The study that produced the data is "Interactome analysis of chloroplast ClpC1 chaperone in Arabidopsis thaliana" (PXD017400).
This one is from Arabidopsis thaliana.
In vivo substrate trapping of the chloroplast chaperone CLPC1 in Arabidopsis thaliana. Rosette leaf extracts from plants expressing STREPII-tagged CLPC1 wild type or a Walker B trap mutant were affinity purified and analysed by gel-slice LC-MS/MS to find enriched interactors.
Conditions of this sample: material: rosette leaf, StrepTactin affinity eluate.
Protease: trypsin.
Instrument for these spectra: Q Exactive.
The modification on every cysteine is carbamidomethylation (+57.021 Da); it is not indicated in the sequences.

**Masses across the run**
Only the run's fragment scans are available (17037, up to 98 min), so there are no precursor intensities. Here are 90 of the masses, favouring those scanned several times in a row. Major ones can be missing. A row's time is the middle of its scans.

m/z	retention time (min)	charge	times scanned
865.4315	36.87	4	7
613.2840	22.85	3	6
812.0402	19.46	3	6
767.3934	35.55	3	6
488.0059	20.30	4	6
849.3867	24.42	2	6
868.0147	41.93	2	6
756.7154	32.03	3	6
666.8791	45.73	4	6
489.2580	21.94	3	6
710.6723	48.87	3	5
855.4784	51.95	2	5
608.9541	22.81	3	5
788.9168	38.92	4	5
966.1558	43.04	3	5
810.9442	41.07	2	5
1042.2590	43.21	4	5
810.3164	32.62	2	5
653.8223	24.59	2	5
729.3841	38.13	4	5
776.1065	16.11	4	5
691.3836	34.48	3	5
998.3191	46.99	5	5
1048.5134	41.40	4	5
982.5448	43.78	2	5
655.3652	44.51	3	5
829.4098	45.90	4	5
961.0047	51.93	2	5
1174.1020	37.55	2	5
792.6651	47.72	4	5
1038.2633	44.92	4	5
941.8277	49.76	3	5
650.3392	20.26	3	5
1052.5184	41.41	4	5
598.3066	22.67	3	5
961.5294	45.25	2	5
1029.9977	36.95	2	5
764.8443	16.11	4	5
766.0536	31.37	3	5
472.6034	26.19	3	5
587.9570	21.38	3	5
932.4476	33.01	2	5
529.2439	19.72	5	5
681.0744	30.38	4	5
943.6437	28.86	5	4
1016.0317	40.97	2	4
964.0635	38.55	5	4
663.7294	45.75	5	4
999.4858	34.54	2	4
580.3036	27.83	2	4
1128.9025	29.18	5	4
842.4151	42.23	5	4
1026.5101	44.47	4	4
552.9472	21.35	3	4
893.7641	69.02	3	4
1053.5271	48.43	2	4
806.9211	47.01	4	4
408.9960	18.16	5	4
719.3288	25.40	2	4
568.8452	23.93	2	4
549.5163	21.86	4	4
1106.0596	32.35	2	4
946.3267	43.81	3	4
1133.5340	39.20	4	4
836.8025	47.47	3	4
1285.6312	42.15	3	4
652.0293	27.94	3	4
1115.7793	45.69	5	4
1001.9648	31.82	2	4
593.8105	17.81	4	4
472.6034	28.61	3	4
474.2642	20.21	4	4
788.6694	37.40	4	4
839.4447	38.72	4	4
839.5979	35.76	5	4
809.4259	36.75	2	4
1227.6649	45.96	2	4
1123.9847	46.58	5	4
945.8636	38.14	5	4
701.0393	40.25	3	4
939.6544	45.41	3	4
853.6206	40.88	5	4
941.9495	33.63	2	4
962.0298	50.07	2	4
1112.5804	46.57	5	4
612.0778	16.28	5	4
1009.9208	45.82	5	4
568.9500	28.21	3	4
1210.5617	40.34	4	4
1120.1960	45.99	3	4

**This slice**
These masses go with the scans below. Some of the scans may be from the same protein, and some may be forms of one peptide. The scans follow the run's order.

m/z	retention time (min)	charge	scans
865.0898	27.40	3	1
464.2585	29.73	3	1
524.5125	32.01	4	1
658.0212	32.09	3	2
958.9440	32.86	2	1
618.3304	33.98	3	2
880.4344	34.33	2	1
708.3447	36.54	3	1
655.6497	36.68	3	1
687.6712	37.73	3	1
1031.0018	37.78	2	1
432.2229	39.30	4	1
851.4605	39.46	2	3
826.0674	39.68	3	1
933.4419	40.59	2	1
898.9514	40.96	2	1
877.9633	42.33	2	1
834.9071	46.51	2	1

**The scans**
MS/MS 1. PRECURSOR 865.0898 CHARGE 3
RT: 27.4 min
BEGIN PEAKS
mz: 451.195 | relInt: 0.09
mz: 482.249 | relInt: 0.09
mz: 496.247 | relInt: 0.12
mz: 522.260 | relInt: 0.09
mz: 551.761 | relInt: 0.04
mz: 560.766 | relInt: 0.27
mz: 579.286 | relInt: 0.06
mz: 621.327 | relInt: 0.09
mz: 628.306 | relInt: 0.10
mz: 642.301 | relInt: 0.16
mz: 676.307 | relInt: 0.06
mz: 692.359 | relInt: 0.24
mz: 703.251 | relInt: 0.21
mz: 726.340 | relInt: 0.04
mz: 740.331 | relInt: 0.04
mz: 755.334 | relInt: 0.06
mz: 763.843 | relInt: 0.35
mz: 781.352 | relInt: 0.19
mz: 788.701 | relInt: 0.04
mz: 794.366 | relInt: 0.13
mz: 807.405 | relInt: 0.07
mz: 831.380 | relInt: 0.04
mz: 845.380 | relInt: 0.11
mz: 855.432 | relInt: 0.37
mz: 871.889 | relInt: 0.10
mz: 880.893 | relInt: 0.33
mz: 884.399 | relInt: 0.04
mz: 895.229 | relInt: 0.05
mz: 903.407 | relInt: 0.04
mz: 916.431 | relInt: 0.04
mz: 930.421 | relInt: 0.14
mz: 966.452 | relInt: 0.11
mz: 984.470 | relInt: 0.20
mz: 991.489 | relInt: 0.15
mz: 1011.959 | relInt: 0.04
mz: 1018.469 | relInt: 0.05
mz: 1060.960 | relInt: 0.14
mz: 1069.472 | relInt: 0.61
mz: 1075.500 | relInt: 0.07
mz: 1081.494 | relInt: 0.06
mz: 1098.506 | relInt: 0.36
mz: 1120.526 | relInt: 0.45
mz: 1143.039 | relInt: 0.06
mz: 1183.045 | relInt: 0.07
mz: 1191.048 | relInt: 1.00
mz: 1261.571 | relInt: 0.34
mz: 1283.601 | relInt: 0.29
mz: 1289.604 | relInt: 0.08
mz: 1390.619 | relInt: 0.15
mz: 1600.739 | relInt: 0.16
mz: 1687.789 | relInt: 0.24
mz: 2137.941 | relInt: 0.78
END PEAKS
Match: LVPSEHKDSPLEYNEYAVYDPK, 0.99
Assigned peaks: 451.195 (int(PSEH)), 522.260 (y4), 579.286 (int(PSEHK)), 621.327 (y5), 692.359 (y6), 794.366 (y20^3+), 855.432 (y7), 966.452 (y8-H2O), 984.470 (y8), 1081.494 (y9-NH3), 1098.506 (y9), 1191.048 (y20^2+), 1261.571 (y10), 1390.619 (y11), 1600.739 (y13), 1687.789 (y14)

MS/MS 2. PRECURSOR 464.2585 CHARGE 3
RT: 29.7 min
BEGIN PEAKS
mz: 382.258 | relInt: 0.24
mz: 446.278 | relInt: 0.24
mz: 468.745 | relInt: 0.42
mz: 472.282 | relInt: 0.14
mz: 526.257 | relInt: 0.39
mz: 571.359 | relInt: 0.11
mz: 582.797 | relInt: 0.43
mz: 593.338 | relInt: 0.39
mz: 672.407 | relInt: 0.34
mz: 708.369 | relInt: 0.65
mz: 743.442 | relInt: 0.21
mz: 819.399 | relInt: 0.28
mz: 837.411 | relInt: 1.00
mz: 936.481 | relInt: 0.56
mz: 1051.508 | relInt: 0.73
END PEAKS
Match: LILDVEDFKNGK, 0.99
Assigned peaks: 446.278 (y4), 468.745 (y8^2+), 526.257 (y9^2+), 582.797 (y10^2+), 593.338 (y5), 708.369 (y6), 819.399 (y7-H2O), 837.411 (y7), 936.481 (y8), 1051.508 (y9)

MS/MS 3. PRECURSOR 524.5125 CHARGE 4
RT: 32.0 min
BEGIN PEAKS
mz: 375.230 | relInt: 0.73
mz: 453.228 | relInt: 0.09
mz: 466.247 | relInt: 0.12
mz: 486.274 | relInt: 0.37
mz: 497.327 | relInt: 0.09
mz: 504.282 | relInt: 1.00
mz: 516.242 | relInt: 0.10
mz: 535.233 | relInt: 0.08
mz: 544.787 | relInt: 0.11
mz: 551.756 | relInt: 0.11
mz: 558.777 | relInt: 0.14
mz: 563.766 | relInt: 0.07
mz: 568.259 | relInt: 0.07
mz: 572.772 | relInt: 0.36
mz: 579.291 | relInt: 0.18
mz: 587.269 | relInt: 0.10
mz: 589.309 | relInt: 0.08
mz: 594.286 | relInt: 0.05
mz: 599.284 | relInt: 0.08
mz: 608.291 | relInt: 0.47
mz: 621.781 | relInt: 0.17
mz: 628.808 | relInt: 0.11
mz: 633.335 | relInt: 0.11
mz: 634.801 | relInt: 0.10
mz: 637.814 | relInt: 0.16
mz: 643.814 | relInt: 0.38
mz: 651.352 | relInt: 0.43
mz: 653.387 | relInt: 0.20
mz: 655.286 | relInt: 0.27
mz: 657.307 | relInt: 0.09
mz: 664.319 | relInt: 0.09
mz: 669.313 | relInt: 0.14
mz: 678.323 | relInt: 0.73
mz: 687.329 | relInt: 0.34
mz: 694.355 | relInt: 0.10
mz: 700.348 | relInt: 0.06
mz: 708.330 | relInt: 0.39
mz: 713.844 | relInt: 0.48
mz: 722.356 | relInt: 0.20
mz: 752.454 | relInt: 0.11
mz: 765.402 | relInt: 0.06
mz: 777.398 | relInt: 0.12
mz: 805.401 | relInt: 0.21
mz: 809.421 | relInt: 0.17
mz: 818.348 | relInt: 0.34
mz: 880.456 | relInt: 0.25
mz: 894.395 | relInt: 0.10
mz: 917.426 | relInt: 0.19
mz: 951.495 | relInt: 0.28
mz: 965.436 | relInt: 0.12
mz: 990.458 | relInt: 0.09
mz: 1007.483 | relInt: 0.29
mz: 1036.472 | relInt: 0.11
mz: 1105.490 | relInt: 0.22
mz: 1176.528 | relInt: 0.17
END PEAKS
Match: LHDVNELADHAASAFETVR, 0.99
Assigned peaks: 486.274 (y4-H2O), 504.282 (y4), 544.787 (y10^2+), 563.766 (b10-H2O^2+), 572.772 (b10^2+), 579.291 (b5), 599.284 (b11-H2O^2+), 608.291 (b11^2+), 628.808 (y12-H2O^2+), 633.335 (y5-H2O), 634.801 (b12-H2O^2+), 637.814 (y12^2+), 643.814 (b12^2+), 651.352 (y5), 678.323 (b13-H2O^2+), 687.329 (b13^2+), 694.355 (y13^2+), 708.330 (b6), 713.844 (b14-H2O^2+), 809.421 (y7), 880.456 (y8), 951.495 (y9), 990.458 (b9-NH3), 1007.483 (b9)

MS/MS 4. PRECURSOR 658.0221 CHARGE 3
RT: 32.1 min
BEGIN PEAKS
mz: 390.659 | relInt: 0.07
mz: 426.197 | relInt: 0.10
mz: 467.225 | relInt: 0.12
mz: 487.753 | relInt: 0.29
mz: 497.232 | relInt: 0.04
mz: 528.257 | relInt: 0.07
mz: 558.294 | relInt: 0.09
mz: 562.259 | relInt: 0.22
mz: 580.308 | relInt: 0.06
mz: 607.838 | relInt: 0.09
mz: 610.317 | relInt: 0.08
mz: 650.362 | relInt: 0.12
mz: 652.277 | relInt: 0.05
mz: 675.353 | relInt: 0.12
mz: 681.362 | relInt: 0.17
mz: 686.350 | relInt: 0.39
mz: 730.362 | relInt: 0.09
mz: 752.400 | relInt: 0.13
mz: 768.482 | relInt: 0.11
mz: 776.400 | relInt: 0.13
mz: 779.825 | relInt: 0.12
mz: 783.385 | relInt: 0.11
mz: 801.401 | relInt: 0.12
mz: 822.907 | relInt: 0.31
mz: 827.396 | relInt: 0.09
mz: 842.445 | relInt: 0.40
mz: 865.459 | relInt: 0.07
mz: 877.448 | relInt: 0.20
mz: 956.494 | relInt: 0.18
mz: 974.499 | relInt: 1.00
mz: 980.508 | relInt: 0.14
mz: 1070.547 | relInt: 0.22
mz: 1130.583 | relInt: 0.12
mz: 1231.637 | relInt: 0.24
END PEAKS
Match: ALNDTIITGVPTTIN[Deamidated]YHK, 0.85
Assigned peaks: 487.753 (y8^2+), 497.232 (b5-H2O), 562.259 (y4), 610.317 (b6-H2O), 675.353 (y5), 776.400 (y6), 877.448 (y7), 956.494 (y8-H2O), 974.499 (y8), 1130.583 (y10), 1231.637 (y11)

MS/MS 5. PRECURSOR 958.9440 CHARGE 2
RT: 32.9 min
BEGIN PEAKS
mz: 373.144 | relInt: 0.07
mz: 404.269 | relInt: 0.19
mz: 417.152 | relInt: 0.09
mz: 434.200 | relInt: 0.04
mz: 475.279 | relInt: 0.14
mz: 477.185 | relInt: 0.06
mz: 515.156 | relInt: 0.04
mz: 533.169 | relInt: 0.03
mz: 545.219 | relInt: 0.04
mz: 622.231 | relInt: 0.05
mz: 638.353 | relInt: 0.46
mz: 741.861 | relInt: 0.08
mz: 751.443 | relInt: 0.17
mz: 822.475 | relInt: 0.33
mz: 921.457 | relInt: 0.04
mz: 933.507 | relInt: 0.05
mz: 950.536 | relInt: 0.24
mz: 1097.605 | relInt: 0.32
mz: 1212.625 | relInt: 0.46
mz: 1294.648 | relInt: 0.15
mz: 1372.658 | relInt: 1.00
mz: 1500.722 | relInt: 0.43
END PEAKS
Match: ATDEQCDFQAIYASGIK, 0.99
Assigned peaks: 533.169 (int(DEQC)), 545.219 (b5), 638.353 (y6), 741.861 (y13-H2O^2+), 751.443 (y7), 822.475 (y8), 933.507 (y9-NH3), 950.536 (y9), 1097.605 (y10), 1212.625 (y11), 1372.658 (y12), 1500.722 (y13)

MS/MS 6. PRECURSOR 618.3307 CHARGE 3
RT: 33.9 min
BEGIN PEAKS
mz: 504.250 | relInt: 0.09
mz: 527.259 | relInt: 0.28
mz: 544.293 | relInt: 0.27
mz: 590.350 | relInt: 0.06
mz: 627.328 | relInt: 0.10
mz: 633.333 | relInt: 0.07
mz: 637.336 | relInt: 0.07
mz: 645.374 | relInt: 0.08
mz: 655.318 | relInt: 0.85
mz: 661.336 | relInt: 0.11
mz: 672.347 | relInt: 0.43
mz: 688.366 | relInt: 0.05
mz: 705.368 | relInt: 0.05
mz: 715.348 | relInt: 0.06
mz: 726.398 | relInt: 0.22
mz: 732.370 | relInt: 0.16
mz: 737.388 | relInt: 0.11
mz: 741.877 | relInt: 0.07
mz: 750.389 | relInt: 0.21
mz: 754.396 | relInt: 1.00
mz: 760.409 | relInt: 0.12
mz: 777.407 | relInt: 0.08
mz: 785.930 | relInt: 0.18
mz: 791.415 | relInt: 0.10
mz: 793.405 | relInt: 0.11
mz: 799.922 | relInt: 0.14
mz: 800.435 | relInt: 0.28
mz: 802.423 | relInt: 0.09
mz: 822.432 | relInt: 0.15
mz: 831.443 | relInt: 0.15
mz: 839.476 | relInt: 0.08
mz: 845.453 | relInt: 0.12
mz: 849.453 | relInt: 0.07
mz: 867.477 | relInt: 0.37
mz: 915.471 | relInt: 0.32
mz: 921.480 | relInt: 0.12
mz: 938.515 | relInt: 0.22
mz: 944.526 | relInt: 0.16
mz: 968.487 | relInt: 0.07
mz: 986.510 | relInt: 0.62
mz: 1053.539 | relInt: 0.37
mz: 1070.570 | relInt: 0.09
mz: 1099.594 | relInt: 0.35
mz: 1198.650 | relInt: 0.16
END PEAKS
Match: HIEFQVLADKFGNVVH, 0.99
Assigned peaks: 504.250 (int(EFQV)), 527.259 (b4), 627.328 (a5), 655.318 (b5), 672.347 (y6), 726.398 (a6), 737.388 (y13^2+), 741.877 (b13-NH3^2+), 750.389 (b13^2+), 754.396 (b6), 791.415 (b14-NH3^2+), 793.405 (y14-NH3^2+), 799.922 (b14^2+), 800.435 (y7), 839.476 (a7), 849.453 (b15^2+), 867.477 (b7), 915.471 (y8), 921.480 (b8-NH3), 938.515 (b8), 968.487 (y9-H2O), 986.510 (y9), 1053.539 (b9), 1099.594 (y10), 1198.650 (y11)

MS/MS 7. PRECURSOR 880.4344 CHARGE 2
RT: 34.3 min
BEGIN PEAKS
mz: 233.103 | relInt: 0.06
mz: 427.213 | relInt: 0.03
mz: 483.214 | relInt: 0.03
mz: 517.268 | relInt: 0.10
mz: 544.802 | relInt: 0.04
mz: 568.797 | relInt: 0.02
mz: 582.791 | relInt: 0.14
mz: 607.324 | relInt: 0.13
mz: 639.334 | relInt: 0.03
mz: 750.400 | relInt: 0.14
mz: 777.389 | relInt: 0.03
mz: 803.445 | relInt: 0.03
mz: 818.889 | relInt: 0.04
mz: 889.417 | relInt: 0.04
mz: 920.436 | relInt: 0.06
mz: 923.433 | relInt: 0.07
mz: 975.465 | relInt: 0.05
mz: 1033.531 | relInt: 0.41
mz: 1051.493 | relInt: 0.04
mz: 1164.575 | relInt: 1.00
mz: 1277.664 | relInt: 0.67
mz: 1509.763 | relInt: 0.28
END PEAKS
Match: IQVEHPVTEMIYSVD, 0.90
Assigned peaks: 483.214 (y4), 517.268 (b9^2+), 582.791 (b10^2+), 607.324 (b5), 639.334 (b11^2+), 803.445 (b7), 1033.531 (b9), 1164.575 (b10), 1277.664 (b11), 1509.763 (b13-H2O)

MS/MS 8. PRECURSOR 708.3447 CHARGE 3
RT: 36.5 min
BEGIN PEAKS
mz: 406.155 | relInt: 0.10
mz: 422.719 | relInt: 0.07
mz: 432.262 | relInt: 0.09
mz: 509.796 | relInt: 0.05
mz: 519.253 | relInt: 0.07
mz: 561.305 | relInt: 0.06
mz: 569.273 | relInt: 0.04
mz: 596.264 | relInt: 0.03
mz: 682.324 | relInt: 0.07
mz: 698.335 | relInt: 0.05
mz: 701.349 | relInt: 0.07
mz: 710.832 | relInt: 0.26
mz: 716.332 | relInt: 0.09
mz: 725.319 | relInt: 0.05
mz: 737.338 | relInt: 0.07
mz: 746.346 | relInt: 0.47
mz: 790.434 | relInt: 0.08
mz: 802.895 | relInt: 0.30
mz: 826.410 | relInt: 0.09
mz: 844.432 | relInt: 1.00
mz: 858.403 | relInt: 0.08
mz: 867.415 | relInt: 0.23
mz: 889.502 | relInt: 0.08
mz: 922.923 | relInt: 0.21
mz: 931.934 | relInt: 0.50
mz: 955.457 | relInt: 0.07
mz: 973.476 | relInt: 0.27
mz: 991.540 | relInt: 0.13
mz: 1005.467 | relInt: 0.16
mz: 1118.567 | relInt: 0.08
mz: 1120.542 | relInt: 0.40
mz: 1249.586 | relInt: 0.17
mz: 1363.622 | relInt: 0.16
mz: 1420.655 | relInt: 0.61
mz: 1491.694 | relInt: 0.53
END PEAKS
Match: LFEEIAGNEFEPWEREK, 0.99
Assigned peaks: 422.719 (y6^2+), 432.262 (y3), 519.253 (b4), 561.305 (y4), 682.324 (y10^2+), 710.832 (y11^2+), 737.338 (y12-H2O^2+), 746.346 (y12^2+), 802.895 (y13^2+), 826.410 (y6-H2O), 844.432 (y6), 858.403 (y14-H2O^2+), 867.415 (y14^2+), 922.923 (y15-H2O^2+), 931.934 (y15^2+), 955.457 (y7-H2O), 973.476 (y7), 1005.467 (y16^2+), 1120.542 (y8), 1249.586 (y9), 1363.622 (y10), 1420.655 (y11), 1491.694 (y12)

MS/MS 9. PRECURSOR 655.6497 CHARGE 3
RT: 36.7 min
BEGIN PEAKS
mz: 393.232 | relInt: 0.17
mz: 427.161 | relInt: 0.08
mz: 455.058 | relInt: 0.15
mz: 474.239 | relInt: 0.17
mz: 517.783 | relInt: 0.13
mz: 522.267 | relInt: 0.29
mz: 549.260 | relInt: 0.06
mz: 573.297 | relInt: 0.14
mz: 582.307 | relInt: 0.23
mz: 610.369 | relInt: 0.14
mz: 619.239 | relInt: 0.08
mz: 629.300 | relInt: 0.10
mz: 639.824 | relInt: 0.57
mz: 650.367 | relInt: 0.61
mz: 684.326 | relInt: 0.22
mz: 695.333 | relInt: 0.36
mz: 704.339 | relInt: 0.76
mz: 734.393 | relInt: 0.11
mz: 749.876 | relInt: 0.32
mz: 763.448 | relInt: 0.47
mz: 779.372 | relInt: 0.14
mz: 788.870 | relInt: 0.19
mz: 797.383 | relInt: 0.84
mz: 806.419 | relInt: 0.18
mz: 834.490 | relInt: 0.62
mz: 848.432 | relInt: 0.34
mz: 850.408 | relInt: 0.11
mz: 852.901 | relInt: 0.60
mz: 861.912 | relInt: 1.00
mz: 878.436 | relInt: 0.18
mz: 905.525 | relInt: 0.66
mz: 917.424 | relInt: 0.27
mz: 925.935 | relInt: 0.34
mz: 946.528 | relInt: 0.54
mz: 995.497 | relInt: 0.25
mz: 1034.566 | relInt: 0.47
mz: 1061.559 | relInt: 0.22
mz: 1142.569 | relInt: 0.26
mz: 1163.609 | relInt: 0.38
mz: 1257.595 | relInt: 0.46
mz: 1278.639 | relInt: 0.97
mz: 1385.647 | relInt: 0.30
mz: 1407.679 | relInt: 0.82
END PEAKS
Match: LEEWEDEEAAIKEFAR, 0.99
Assigned peaks: 393.232 (y3), 517.783 (y9^2+), 522.267 (y4), 573.297 (y10-H2O^2+), 582.307 (y10^2+), 639.824 (y11^2+), 650.367 (y5), 695.333 (y12-H2O^2+), 704.339 (y12^2+), 763.448 (y6), 788.870 (y13-NH3^2+), 797.383 (y13^2+), 834.490 (y7), 852.901 (y14-H2O^2+), 861.912 (y14^2+), 905.525 (y8), 917.424 (y15-H2O^2+), 1034.566 (y9), 1163.609 (y10), 1278.639 (y11), 1407.679 (y12)

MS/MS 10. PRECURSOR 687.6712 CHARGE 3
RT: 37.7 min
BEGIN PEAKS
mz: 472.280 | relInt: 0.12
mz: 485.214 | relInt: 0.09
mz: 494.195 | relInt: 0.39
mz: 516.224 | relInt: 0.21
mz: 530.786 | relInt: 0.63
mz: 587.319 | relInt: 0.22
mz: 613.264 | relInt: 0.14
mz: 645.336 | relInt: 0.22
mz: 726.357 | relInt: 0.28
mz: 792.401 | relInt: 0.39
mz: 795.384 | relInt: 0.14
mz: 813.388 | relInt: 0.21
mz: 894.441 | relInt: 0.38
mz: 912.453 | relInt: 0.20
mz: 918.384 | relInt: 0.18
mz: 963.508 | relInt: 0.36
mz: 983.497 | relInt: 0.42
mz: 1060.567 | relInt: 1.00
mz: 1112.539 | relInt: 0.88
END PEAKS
Match: AFHEQLSVAEITNSAFEPA, 0.90
Assigned peaks: 485.214 (b4), 613.264 (b5), 726.357 (b6), 795.384 (b7-H2O), 813.388 (b7), 894.441 (b8-H2O), 912.453 (b8), 983.497 (b9), 1112.539 (b10)

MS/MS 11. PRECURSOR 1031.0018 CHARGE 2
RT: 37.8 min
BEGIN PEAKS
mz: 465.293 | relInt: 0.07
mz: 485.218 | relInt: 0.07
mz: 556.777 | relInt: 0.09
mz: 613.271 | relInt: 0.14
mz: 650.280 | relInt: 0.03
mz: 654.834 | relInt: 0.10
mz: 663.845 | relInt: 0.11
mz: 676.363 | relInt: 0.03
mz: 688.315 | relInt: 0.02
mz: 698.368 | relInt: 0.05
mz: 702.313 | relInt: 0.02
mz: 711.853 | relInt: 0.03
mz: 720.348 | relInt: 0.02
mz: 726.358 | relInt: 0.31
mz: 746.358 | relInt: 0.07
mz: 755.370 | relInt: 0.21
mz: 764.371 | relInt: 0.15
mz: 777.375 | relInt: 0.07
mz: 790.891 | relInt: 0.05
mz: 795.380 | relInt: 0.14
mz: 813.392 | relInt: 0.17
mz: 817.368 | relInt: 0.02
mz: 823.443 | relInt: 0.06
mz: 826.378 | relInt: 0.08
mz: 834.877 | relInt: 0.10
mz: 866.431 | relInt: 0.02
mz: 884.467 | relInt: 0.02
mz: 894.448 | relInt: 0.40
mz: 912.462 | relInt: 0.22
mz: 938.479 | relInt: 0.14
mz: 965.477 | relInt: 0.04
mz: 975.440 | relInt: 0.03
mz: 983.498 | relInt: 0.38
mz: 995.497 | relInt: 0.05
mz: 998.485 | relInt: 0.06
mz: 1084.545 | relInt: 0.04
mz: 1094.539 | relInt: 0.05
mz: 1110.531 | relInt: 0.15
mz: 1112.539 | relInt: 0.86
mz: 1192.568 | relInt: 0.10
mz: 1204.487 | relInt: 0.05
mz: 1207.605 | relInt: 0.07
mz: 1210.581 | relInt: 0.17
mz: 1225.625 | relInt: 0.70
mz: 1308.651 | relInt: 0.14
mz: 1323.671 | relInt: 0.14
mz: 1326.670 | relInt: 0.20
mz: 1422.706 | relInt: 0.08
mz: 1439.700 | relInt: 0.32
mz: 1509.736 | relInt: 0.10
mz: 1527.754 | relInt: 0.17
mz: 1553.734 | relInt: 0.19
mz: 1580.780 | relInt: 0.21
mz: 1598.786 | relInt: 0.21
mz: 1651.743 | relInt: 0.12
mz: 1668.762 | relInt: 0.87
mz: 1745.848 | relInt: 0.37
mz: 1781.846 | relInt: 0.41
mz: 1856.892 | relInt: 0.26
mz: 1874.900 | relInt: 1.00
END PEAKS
Same neutral mass as scan 10, at another charge and at about the same time. Recurring here: that scan's b4, b5, b6, b7, b8, b9 and b10.
Match: AFHEQLSVAEITNSAFEPA, 0.99
Assigned peaks: 485.218 (b4), 556.777 (b10^2+), 613.271 (b5), 654.834 (b12-H2O^2+), 663.845 (b12^2+), 698.368 (a6), 711.853 (b13-H2O^2+), 726.358 (b6), 755.370 (b14-H2O^2+), 764.371 (b14^2+), 790.891 (b15-H2O^2+), 795.380 (b7-H2O), 813.392 (b7), 884.467 (a8), 894.448 (b8-H2O), 912.462 (b8), 965.477 (b9-H2O), 983.498 (b9), 995.497 (y18^2+), 1084.545 (a10), 1094.539 (b10-H2O), 1112.539 (b10), 1207.605 (b11-H2O), 1225.625 (b11), 1308.651 (b12-H2O), 1326.670 (b12), 1422.706 (b13-H2O), 1509.736 (b14-H2O), 1527.754 (b14), 1580.780 (b15-H2O), 1598.786 (b15), 1745.848 (b16), 1856.892 (b17-H2O), 1874.900 (b17)

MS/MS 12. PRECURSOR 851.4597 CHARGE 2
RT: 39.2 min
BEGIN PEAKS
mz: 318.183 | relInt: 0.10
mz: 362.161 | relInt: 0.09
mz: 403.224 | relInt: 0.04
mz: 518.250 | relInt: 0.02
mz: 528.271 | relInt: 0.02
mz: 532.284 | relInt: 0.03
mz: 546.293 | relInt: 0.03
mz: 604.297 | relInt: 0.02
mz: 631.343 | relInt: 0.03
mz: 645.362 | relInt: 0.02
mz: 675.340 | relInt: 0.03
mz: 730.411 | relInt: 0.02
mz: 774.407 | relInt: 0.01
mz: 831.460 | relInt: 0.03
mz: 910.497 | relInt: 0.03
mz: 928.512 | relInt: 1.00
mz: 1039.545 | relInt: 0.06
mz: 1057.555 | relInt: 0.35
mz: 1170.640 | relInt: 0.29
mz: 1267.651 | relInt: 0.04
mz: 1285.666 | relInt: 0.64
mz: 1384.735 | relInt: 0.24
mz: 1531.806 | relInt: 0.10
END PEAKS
Match: AVFVDLEPTVIDEVR, 0.99
Assigned peaks: 318.183 (b3), 532.284 (b5), 631.343 (y5), 645.362 (b6), 730.411 (y6), 774.407 (b7), 831.460 (y7), 910.497 (y8-H2O), 928.512 (y8), 1039.545 (y9-H2O), 1057.555 (y9), 1170.640 (y10), 1267.651 (y11-H2O), 1285.666 (y11), 1384.735 (y12), 1531.806 (y13)

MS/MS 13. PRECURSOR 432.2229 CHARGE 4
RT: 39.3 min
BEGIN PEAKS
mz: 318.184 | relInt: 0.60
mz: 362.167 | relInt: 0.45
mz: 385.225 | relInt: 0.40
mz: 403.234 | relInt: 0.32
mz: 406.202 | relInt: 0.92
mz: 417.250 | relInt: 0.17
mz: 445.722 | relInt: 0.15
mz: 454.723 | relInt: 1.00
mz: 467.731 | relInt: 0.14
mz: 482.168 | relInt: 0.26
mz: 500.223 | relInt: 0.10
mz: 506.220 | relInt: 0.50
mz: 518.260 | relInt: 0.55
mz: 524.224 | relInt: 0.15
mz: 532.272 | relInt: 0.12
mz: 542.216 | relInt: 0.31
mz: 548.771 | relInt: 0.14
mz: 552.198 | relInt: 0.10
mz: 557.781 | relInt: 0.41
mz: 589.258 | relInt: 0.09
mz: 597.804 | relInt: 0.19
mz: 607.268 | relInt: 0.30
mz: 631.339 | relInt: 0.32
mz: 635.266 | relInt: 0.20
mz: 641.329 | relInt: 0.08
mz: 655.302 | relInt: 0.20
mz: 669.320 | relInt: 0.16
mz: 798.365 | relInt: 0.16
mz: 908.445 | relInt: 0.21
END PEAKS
Compared with scan 12, this peptide measures about 23.96 Da heavier. The peaks in common include that scan's b3, b5 and y5. Shifted by that mass: that scan's b7 to 798.365.
Match: AVFVDLEPTVIDEVR, carrying an aluminium ion in place of three protons (+23.958 Da) at an undetermined site, 0.90
Assigned peaks: 318.184 (b3), 385.225 (y3-H2O), 403.234 (y3), 417.250 (b4), 518.260 (y4), 532.272 (b5), 597.804 (y10^2+), 631.339 (y5), 655.302 (y11^2+), 798.365 (b7)

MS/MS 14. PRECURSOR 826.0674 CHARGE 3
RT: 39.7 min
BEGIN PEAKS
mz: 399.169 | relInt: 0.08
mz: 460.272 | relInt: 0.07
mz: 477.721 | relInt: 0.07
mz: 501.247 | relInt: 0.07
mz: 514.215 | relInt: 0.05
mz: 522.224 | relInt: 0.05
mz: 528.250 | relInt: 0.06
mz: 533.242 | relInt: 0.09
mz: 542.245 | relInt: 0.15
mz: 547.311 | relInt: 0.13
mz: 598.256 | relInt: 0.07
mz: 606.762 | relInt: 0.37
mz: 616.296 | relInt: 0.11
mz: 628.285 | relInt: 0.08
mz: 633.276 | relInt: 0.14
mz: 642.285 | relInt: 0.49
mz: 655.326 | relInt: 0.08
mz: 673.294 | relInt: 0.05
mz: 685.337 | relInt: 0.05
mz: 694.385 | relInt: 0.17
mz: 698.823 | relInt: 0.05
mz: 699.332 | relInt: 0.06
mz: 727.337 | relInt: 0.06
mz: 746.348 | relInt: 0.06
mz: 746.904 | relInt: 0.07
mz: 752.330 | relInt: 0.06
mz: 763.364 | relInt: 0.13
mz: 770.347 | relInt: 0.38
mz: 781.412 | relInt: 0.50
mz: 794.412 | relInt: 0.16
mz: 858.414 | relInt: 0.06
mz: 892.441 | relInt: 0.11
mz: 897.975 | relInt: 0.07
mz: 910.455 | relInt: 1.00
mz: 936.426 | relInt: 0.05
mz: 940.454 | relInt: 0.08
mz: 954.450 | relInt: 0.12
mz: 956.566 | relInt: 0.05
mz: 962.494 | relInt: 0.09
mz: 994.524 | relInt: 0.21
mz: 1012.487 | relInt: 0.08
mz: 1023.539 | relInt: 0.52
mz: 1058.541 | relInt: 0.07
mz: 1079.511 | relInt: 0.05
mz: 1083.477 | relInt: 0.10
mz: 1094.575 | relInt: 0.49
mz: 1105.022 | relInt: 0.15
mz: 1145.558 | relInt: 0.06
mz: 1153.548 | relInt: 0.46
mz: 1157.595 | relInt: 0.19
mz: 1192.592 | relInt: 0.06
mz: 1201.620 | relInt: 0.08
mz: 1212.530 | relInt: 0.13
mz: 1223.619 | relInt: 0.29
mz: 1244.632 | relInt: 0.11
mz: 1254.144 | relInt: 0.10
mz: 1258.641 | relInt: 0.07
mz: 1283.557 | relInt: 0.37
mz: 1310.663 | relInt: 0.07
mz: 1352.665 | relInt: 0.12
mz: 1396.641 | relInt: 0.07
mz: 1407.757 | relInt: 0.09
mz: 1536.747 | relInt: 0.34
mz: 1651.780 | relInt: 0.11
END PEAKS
Match: GIPWDKQDPSEEAIESFSAELK, 0.99
Assigned peaks: 399.169 (int(PWD)), 514.215 (int(PSEEA)), 547.311 (y5), 655.326 (int(PWDKQ)), 694.385 (y6), 727.337 (b13^2+), 770.347 (int(PWDKQD)), 781.412 (y7), 892.441 (y8-H2O), 910.455 (y8), 940.454 (b8), 1023.539 (y9), 1094.575 (y10), 1105.022 (y19^2+), 1153.548 (y20^2+), 1223.619 (y11), 1352.665 (y12), 1536.747 (y14), 1651.780 (y15)

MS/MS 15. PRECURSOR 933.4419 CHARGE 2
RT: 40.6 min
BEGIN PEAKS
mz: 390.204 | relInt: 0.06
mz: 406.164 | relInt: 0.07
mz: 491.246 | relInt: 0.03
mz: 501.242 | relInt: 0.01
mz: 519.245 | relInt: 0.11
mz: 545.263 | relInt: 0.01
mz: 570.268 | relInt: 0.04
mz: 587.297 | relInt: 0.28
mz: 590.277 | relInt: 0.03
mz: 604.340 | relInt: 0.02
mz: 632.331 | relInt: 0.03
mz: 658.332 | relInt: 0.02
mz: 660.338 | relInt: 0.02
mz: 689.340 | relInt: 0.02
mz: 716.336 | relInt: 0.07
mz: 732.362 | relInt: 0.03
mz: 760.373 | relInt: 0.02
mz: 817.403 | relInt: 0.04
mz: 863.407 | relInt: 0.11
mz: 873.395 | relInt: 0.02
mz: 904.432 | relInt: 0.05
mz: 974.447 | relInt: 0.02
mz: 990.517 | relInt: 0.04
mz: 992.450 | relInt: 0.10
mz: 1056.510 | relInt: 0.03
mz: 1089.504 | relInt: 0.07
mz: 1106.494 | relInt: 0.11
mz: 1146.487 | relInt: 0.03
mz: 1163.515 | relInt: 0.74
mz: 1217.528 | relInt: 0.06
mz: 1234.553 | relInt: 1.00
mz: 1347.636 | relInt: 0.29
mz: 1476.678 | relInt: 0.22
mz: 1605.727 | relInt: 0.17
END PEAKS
Against scan 8, the neutral mass is about 257.14 Da lighter. The peaks in common include that scan's b4. Shifted by that mass: that scan's y6 to 587.297 (y4 here), y7 to 716.336 (y5 here), y8 to 863.407 (y6 here), y9 to 992.450 (y7 here), y10 to 1106.494 (y8 here).
Match: LFEEIAGNEFEPWER, 0.99
Assigned peaks: 390.204 (b3), 406.164 (int(FEE)), 519.245 (b4), 570.268 (y4-NH3), 587.297 (y4), 604.340 (a5), 632.331 (b5), 716.336 (y5), 863.407 (y6), 974.447 (y7-H2O), 992.450 (y7), 1106.494 (y8), 1146.487 (y9-NH3), 1163.515 (y9), 1217.528 (y10-NH3), 1234.553 (y10), 1347.636 (y11), 1476.678 (y12), 1605.727 (y13)
Likely co-fragmented peptide: SGPFGQIFRPDNFVFGQSGAGNNWAK (3+, m/z 933.46): 689.340 (y6), 760.373 (y7), 817.403 (y8), 904.432 (y9), 990.517 (b9), 1089.504 (y11)

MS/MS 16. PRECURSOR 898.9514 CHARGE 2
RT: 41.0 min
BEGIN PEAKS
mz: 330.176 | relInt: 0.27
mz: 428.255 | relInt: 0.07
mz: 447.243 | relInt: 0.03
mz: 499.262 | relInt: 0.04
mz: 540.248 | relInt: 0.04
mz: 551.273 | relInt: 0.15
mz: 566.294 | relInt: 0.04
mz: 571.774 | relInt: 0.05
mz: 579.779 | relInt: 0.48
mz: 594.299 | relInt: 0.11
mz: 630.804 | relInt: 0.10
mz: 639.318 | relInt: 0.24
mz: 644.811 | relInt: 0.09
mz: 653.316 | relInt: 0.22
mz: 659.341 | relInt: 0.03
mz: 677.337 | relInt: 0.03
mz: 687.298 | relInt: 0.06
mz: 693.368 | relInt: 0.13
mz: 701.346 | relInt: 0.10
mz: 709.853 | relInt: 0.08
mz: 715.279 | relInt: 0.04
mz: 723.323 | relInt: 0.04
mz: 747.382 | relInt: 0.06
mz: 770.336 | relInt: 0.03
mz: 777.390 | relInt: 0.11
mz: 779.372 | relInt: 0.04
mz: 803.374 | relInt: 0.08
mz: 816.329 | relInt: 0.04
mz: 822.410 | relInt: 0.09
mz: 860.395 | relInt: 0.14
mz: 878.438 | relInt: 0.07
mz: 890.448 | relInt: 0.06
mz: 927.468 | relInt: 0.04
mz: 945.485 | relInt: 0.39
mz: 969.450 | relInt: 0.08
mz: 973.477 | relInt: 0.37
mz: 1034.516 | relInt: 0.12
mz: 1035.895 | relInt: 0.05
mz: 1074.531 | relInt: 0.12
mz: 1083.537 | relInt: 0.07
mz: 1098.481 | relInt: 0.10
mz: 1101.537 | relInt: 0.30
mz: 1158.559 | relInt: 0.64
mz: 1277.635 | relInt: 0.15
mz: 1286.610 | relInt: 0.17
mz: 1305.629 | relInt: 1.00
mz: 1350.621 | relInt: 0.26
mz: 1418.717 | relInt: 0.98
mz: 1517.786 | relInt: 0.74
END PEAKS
Match: KLADNCTGLQGFLVFN, 0.90
Assigned peaks: 428.255 (b4), 551.273 (b10^2+), 579.779 (b11^2+), 644.811 (b12-NH3^2+), 653.316 (b12^2+), 701.346 (b13-NH3^2+), 709.853 (b13^2+), 803.374 (b7), 860.395 (b8), 890.448 (parent-NH3^2+), 945.485 (a9), 973.477 (b9), 1083.537 (b10-H2O), 1101.537 (b10), 1158.559 (b11), 1277.635 (a12), 1305.629 (b12), 1418.717 (b13), 1517.786 (b14)

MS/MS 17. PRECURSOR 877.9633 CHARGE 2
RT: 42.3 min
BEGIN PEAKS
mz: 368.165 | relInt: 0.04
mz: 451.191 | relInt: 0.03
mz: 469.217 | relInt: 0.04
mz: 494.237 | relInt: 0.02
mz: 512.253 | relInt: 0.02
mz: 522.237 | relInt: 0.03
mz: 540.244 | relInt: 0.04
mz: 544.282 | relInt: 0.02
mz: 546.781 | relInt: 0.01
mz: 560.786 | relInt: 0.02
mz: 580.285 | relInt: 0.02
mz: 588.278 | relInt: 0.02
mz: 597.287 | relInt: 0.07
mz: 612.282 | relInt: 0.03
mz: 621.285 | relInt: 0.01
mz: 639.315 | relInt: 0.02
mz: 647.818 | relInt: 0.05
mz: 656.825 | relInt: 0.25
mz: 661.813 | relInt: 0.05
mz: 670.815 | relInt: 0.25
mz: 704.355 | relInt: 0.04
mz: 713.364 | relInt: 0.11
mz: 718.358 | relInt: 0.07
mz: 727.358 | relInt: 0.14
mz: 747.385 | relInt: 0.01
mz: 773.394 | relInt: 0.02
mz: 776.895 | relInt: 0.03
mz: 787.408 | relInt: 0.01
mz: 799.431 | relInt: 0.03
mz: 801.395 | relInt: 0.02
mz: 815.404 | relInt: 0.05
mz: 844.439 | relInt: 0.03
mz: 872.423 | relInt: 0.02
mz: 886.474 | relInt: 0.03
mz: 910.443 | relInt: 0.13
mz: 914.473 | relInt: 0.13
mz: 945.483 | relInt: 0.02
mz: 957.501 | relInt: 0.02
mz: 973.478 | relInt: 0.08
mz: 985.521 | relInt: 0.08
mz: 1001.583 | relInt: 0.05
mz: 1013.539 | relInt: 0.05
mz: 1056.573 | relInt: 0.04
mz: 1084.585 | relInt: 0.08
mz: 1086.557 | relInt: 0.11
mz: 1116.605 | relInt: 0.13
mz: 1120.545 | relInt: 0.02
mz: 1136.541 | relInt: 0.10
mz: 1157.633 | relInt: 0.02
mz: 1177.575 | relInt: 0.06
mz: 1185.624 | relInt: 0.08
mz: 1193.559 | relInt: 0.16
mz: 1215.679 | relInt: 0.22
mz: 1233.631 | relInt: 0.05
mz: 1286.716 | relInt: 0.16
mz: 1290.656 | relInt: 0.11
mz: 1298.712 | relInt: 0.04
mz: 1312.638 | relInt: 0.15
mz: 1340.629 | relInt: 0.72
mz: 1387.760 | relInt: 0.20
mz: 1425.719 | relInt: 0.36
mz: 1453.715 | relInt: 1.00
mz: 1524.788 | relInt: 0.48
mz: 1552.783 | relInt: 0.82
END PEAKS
Match: YGFTAVDRPEGFLVLA, 0.99
Assigned peaks: 368.165 (b3), 512.253 (a5), 522.237 (b5-H2O), 540.244 (b5), 544.282 (int(PEGFL)), 588.278 (b11-H2O^2+), 597.287 (b11^2+), 639.315 (b6), 661.813 (b12-H2O^2+), 670.815 (b12^2+), 718.358 (b13-H2O^2+), 727.358 (b13^2+), 776.895 (b14^2+), 910.443 (b8), 1001.583 (y9), 1116.605 (y10), 1136.541 (b10), 1193.559 (b11), 1215.679 (y11), 1286.716 (y12), 1312.638 (a12), 1340.629 (b12), 1387.760 (y13), 1425.719 (a13), 1453.715 (b13), 1524.788 (a14), 1552.783 (b14)

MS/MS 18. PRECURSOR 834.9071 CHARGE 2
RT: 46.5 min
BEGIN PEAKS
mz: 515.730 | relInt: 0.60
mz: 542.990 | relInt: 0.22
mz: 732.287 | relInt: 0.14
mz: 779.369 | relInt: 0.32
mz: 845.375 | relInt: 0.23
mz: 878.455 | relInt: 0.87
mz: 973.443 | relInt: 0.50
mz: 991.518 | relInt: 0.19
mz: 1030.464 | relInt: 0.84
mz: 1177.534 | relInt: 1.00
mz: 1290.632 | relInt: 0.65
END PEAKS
Relative to scan 16, the neutral mass is about 128.09 Da lighter. Moved by the same mass: scan 16's b9 to 845.375 (b8 here), b10 to 973.443 (b9 here), b11 to 1030.464 (b10 here), b12 to 1177.534 (b11 here), b13 to 1290.632 (b12 here).
Match: LADNCTGLQGFLVFN, 0.80
Assigned peaks: 732.287 (b7), 845.375 (b8), 973.443 (b9), 1030.464 (b10), 1177.534 (b11), 1290.632 (b12)

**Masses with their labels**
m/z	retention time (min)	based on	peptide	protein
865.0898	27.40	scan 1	LVPSEHKDSPLEYNEYAVYDPK	PARP3
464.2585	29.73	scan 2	LILDVEDFKNGK	CAC2
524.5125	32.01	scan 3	LHDVNELADHAASAFETVR	PARP3
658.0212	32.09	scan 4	ALNDTIITGVPTTIN[Deamidated]YHK	CAC2
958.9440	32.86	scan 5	ATDEQCDFQAIYASGIK	SVR3
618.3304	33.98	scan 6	HIEFQVLADKFGNVVH	CAC2
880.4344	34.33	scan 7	IQVEHPVTEMIYSVD	CAC2
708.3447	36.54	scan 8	LFEEIAGNEFEPWEREK	PARP3
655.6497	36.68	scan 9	LEEWEDEEAAIKEFAR	PARP3
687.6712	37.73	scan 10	AFHEQLSVAEITNSAFEPA	TUBA6 (or a close relative)
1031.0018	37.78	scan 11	AFHEQLSVAEITNSAFEPA	TUBA6 (or a close relative)
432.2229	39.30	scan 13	AVFVDLEPTVIDEVR with an aluminium ion in place of three protons (+23.958 Da); the site is not settled	TUBA6 (or a close relative)
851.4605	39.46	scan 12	AVFVDLEPTVIDEVR	TUBA6 (or a close relative)
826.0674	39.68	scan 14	GIPWDKQDPSEEAIESFSAELK	PARP3
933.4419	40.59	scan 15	LFEEIAGNEFEPWER	PARP3
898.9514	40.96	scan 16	KLADNCTGLQGFLVFN	TUBA6 (or a close relative)
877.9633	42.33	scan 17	YGFTAVDRPEGFLVLA	PARP3
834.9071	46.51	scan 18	LADNCTGLQGFLVFN (uncertain)	TUBA6 (or a close relative), if the peptide is right

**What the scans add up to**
- Scans 1, 3, 8, 9, 14, 15 and 17: 7 peptides of Protein ADP-ribosyltransferase PARP3 (PARP3, Q9FK91). These scans cover residues 284-305, 381-413, 540-558, 698-713 and 768-789 of its 814 residues.
- Scans 2, 4, 6 and 7: 4 peptides of Biotin carboxylase, chloroplastic (CAC2, O04983). These scans cover residues 280-295, 365-379 and 478-507 of its 537 residues.
- Scans 10, 11, 12, 13 and 16: 3 peptides of Tubulin alpha-6 chain (TUBA6, P29511). These scans cover residues 65-79, 124-139 and 281-299 of its 450 residues. Each could also come from a close relative. Scan 18 may belong here too.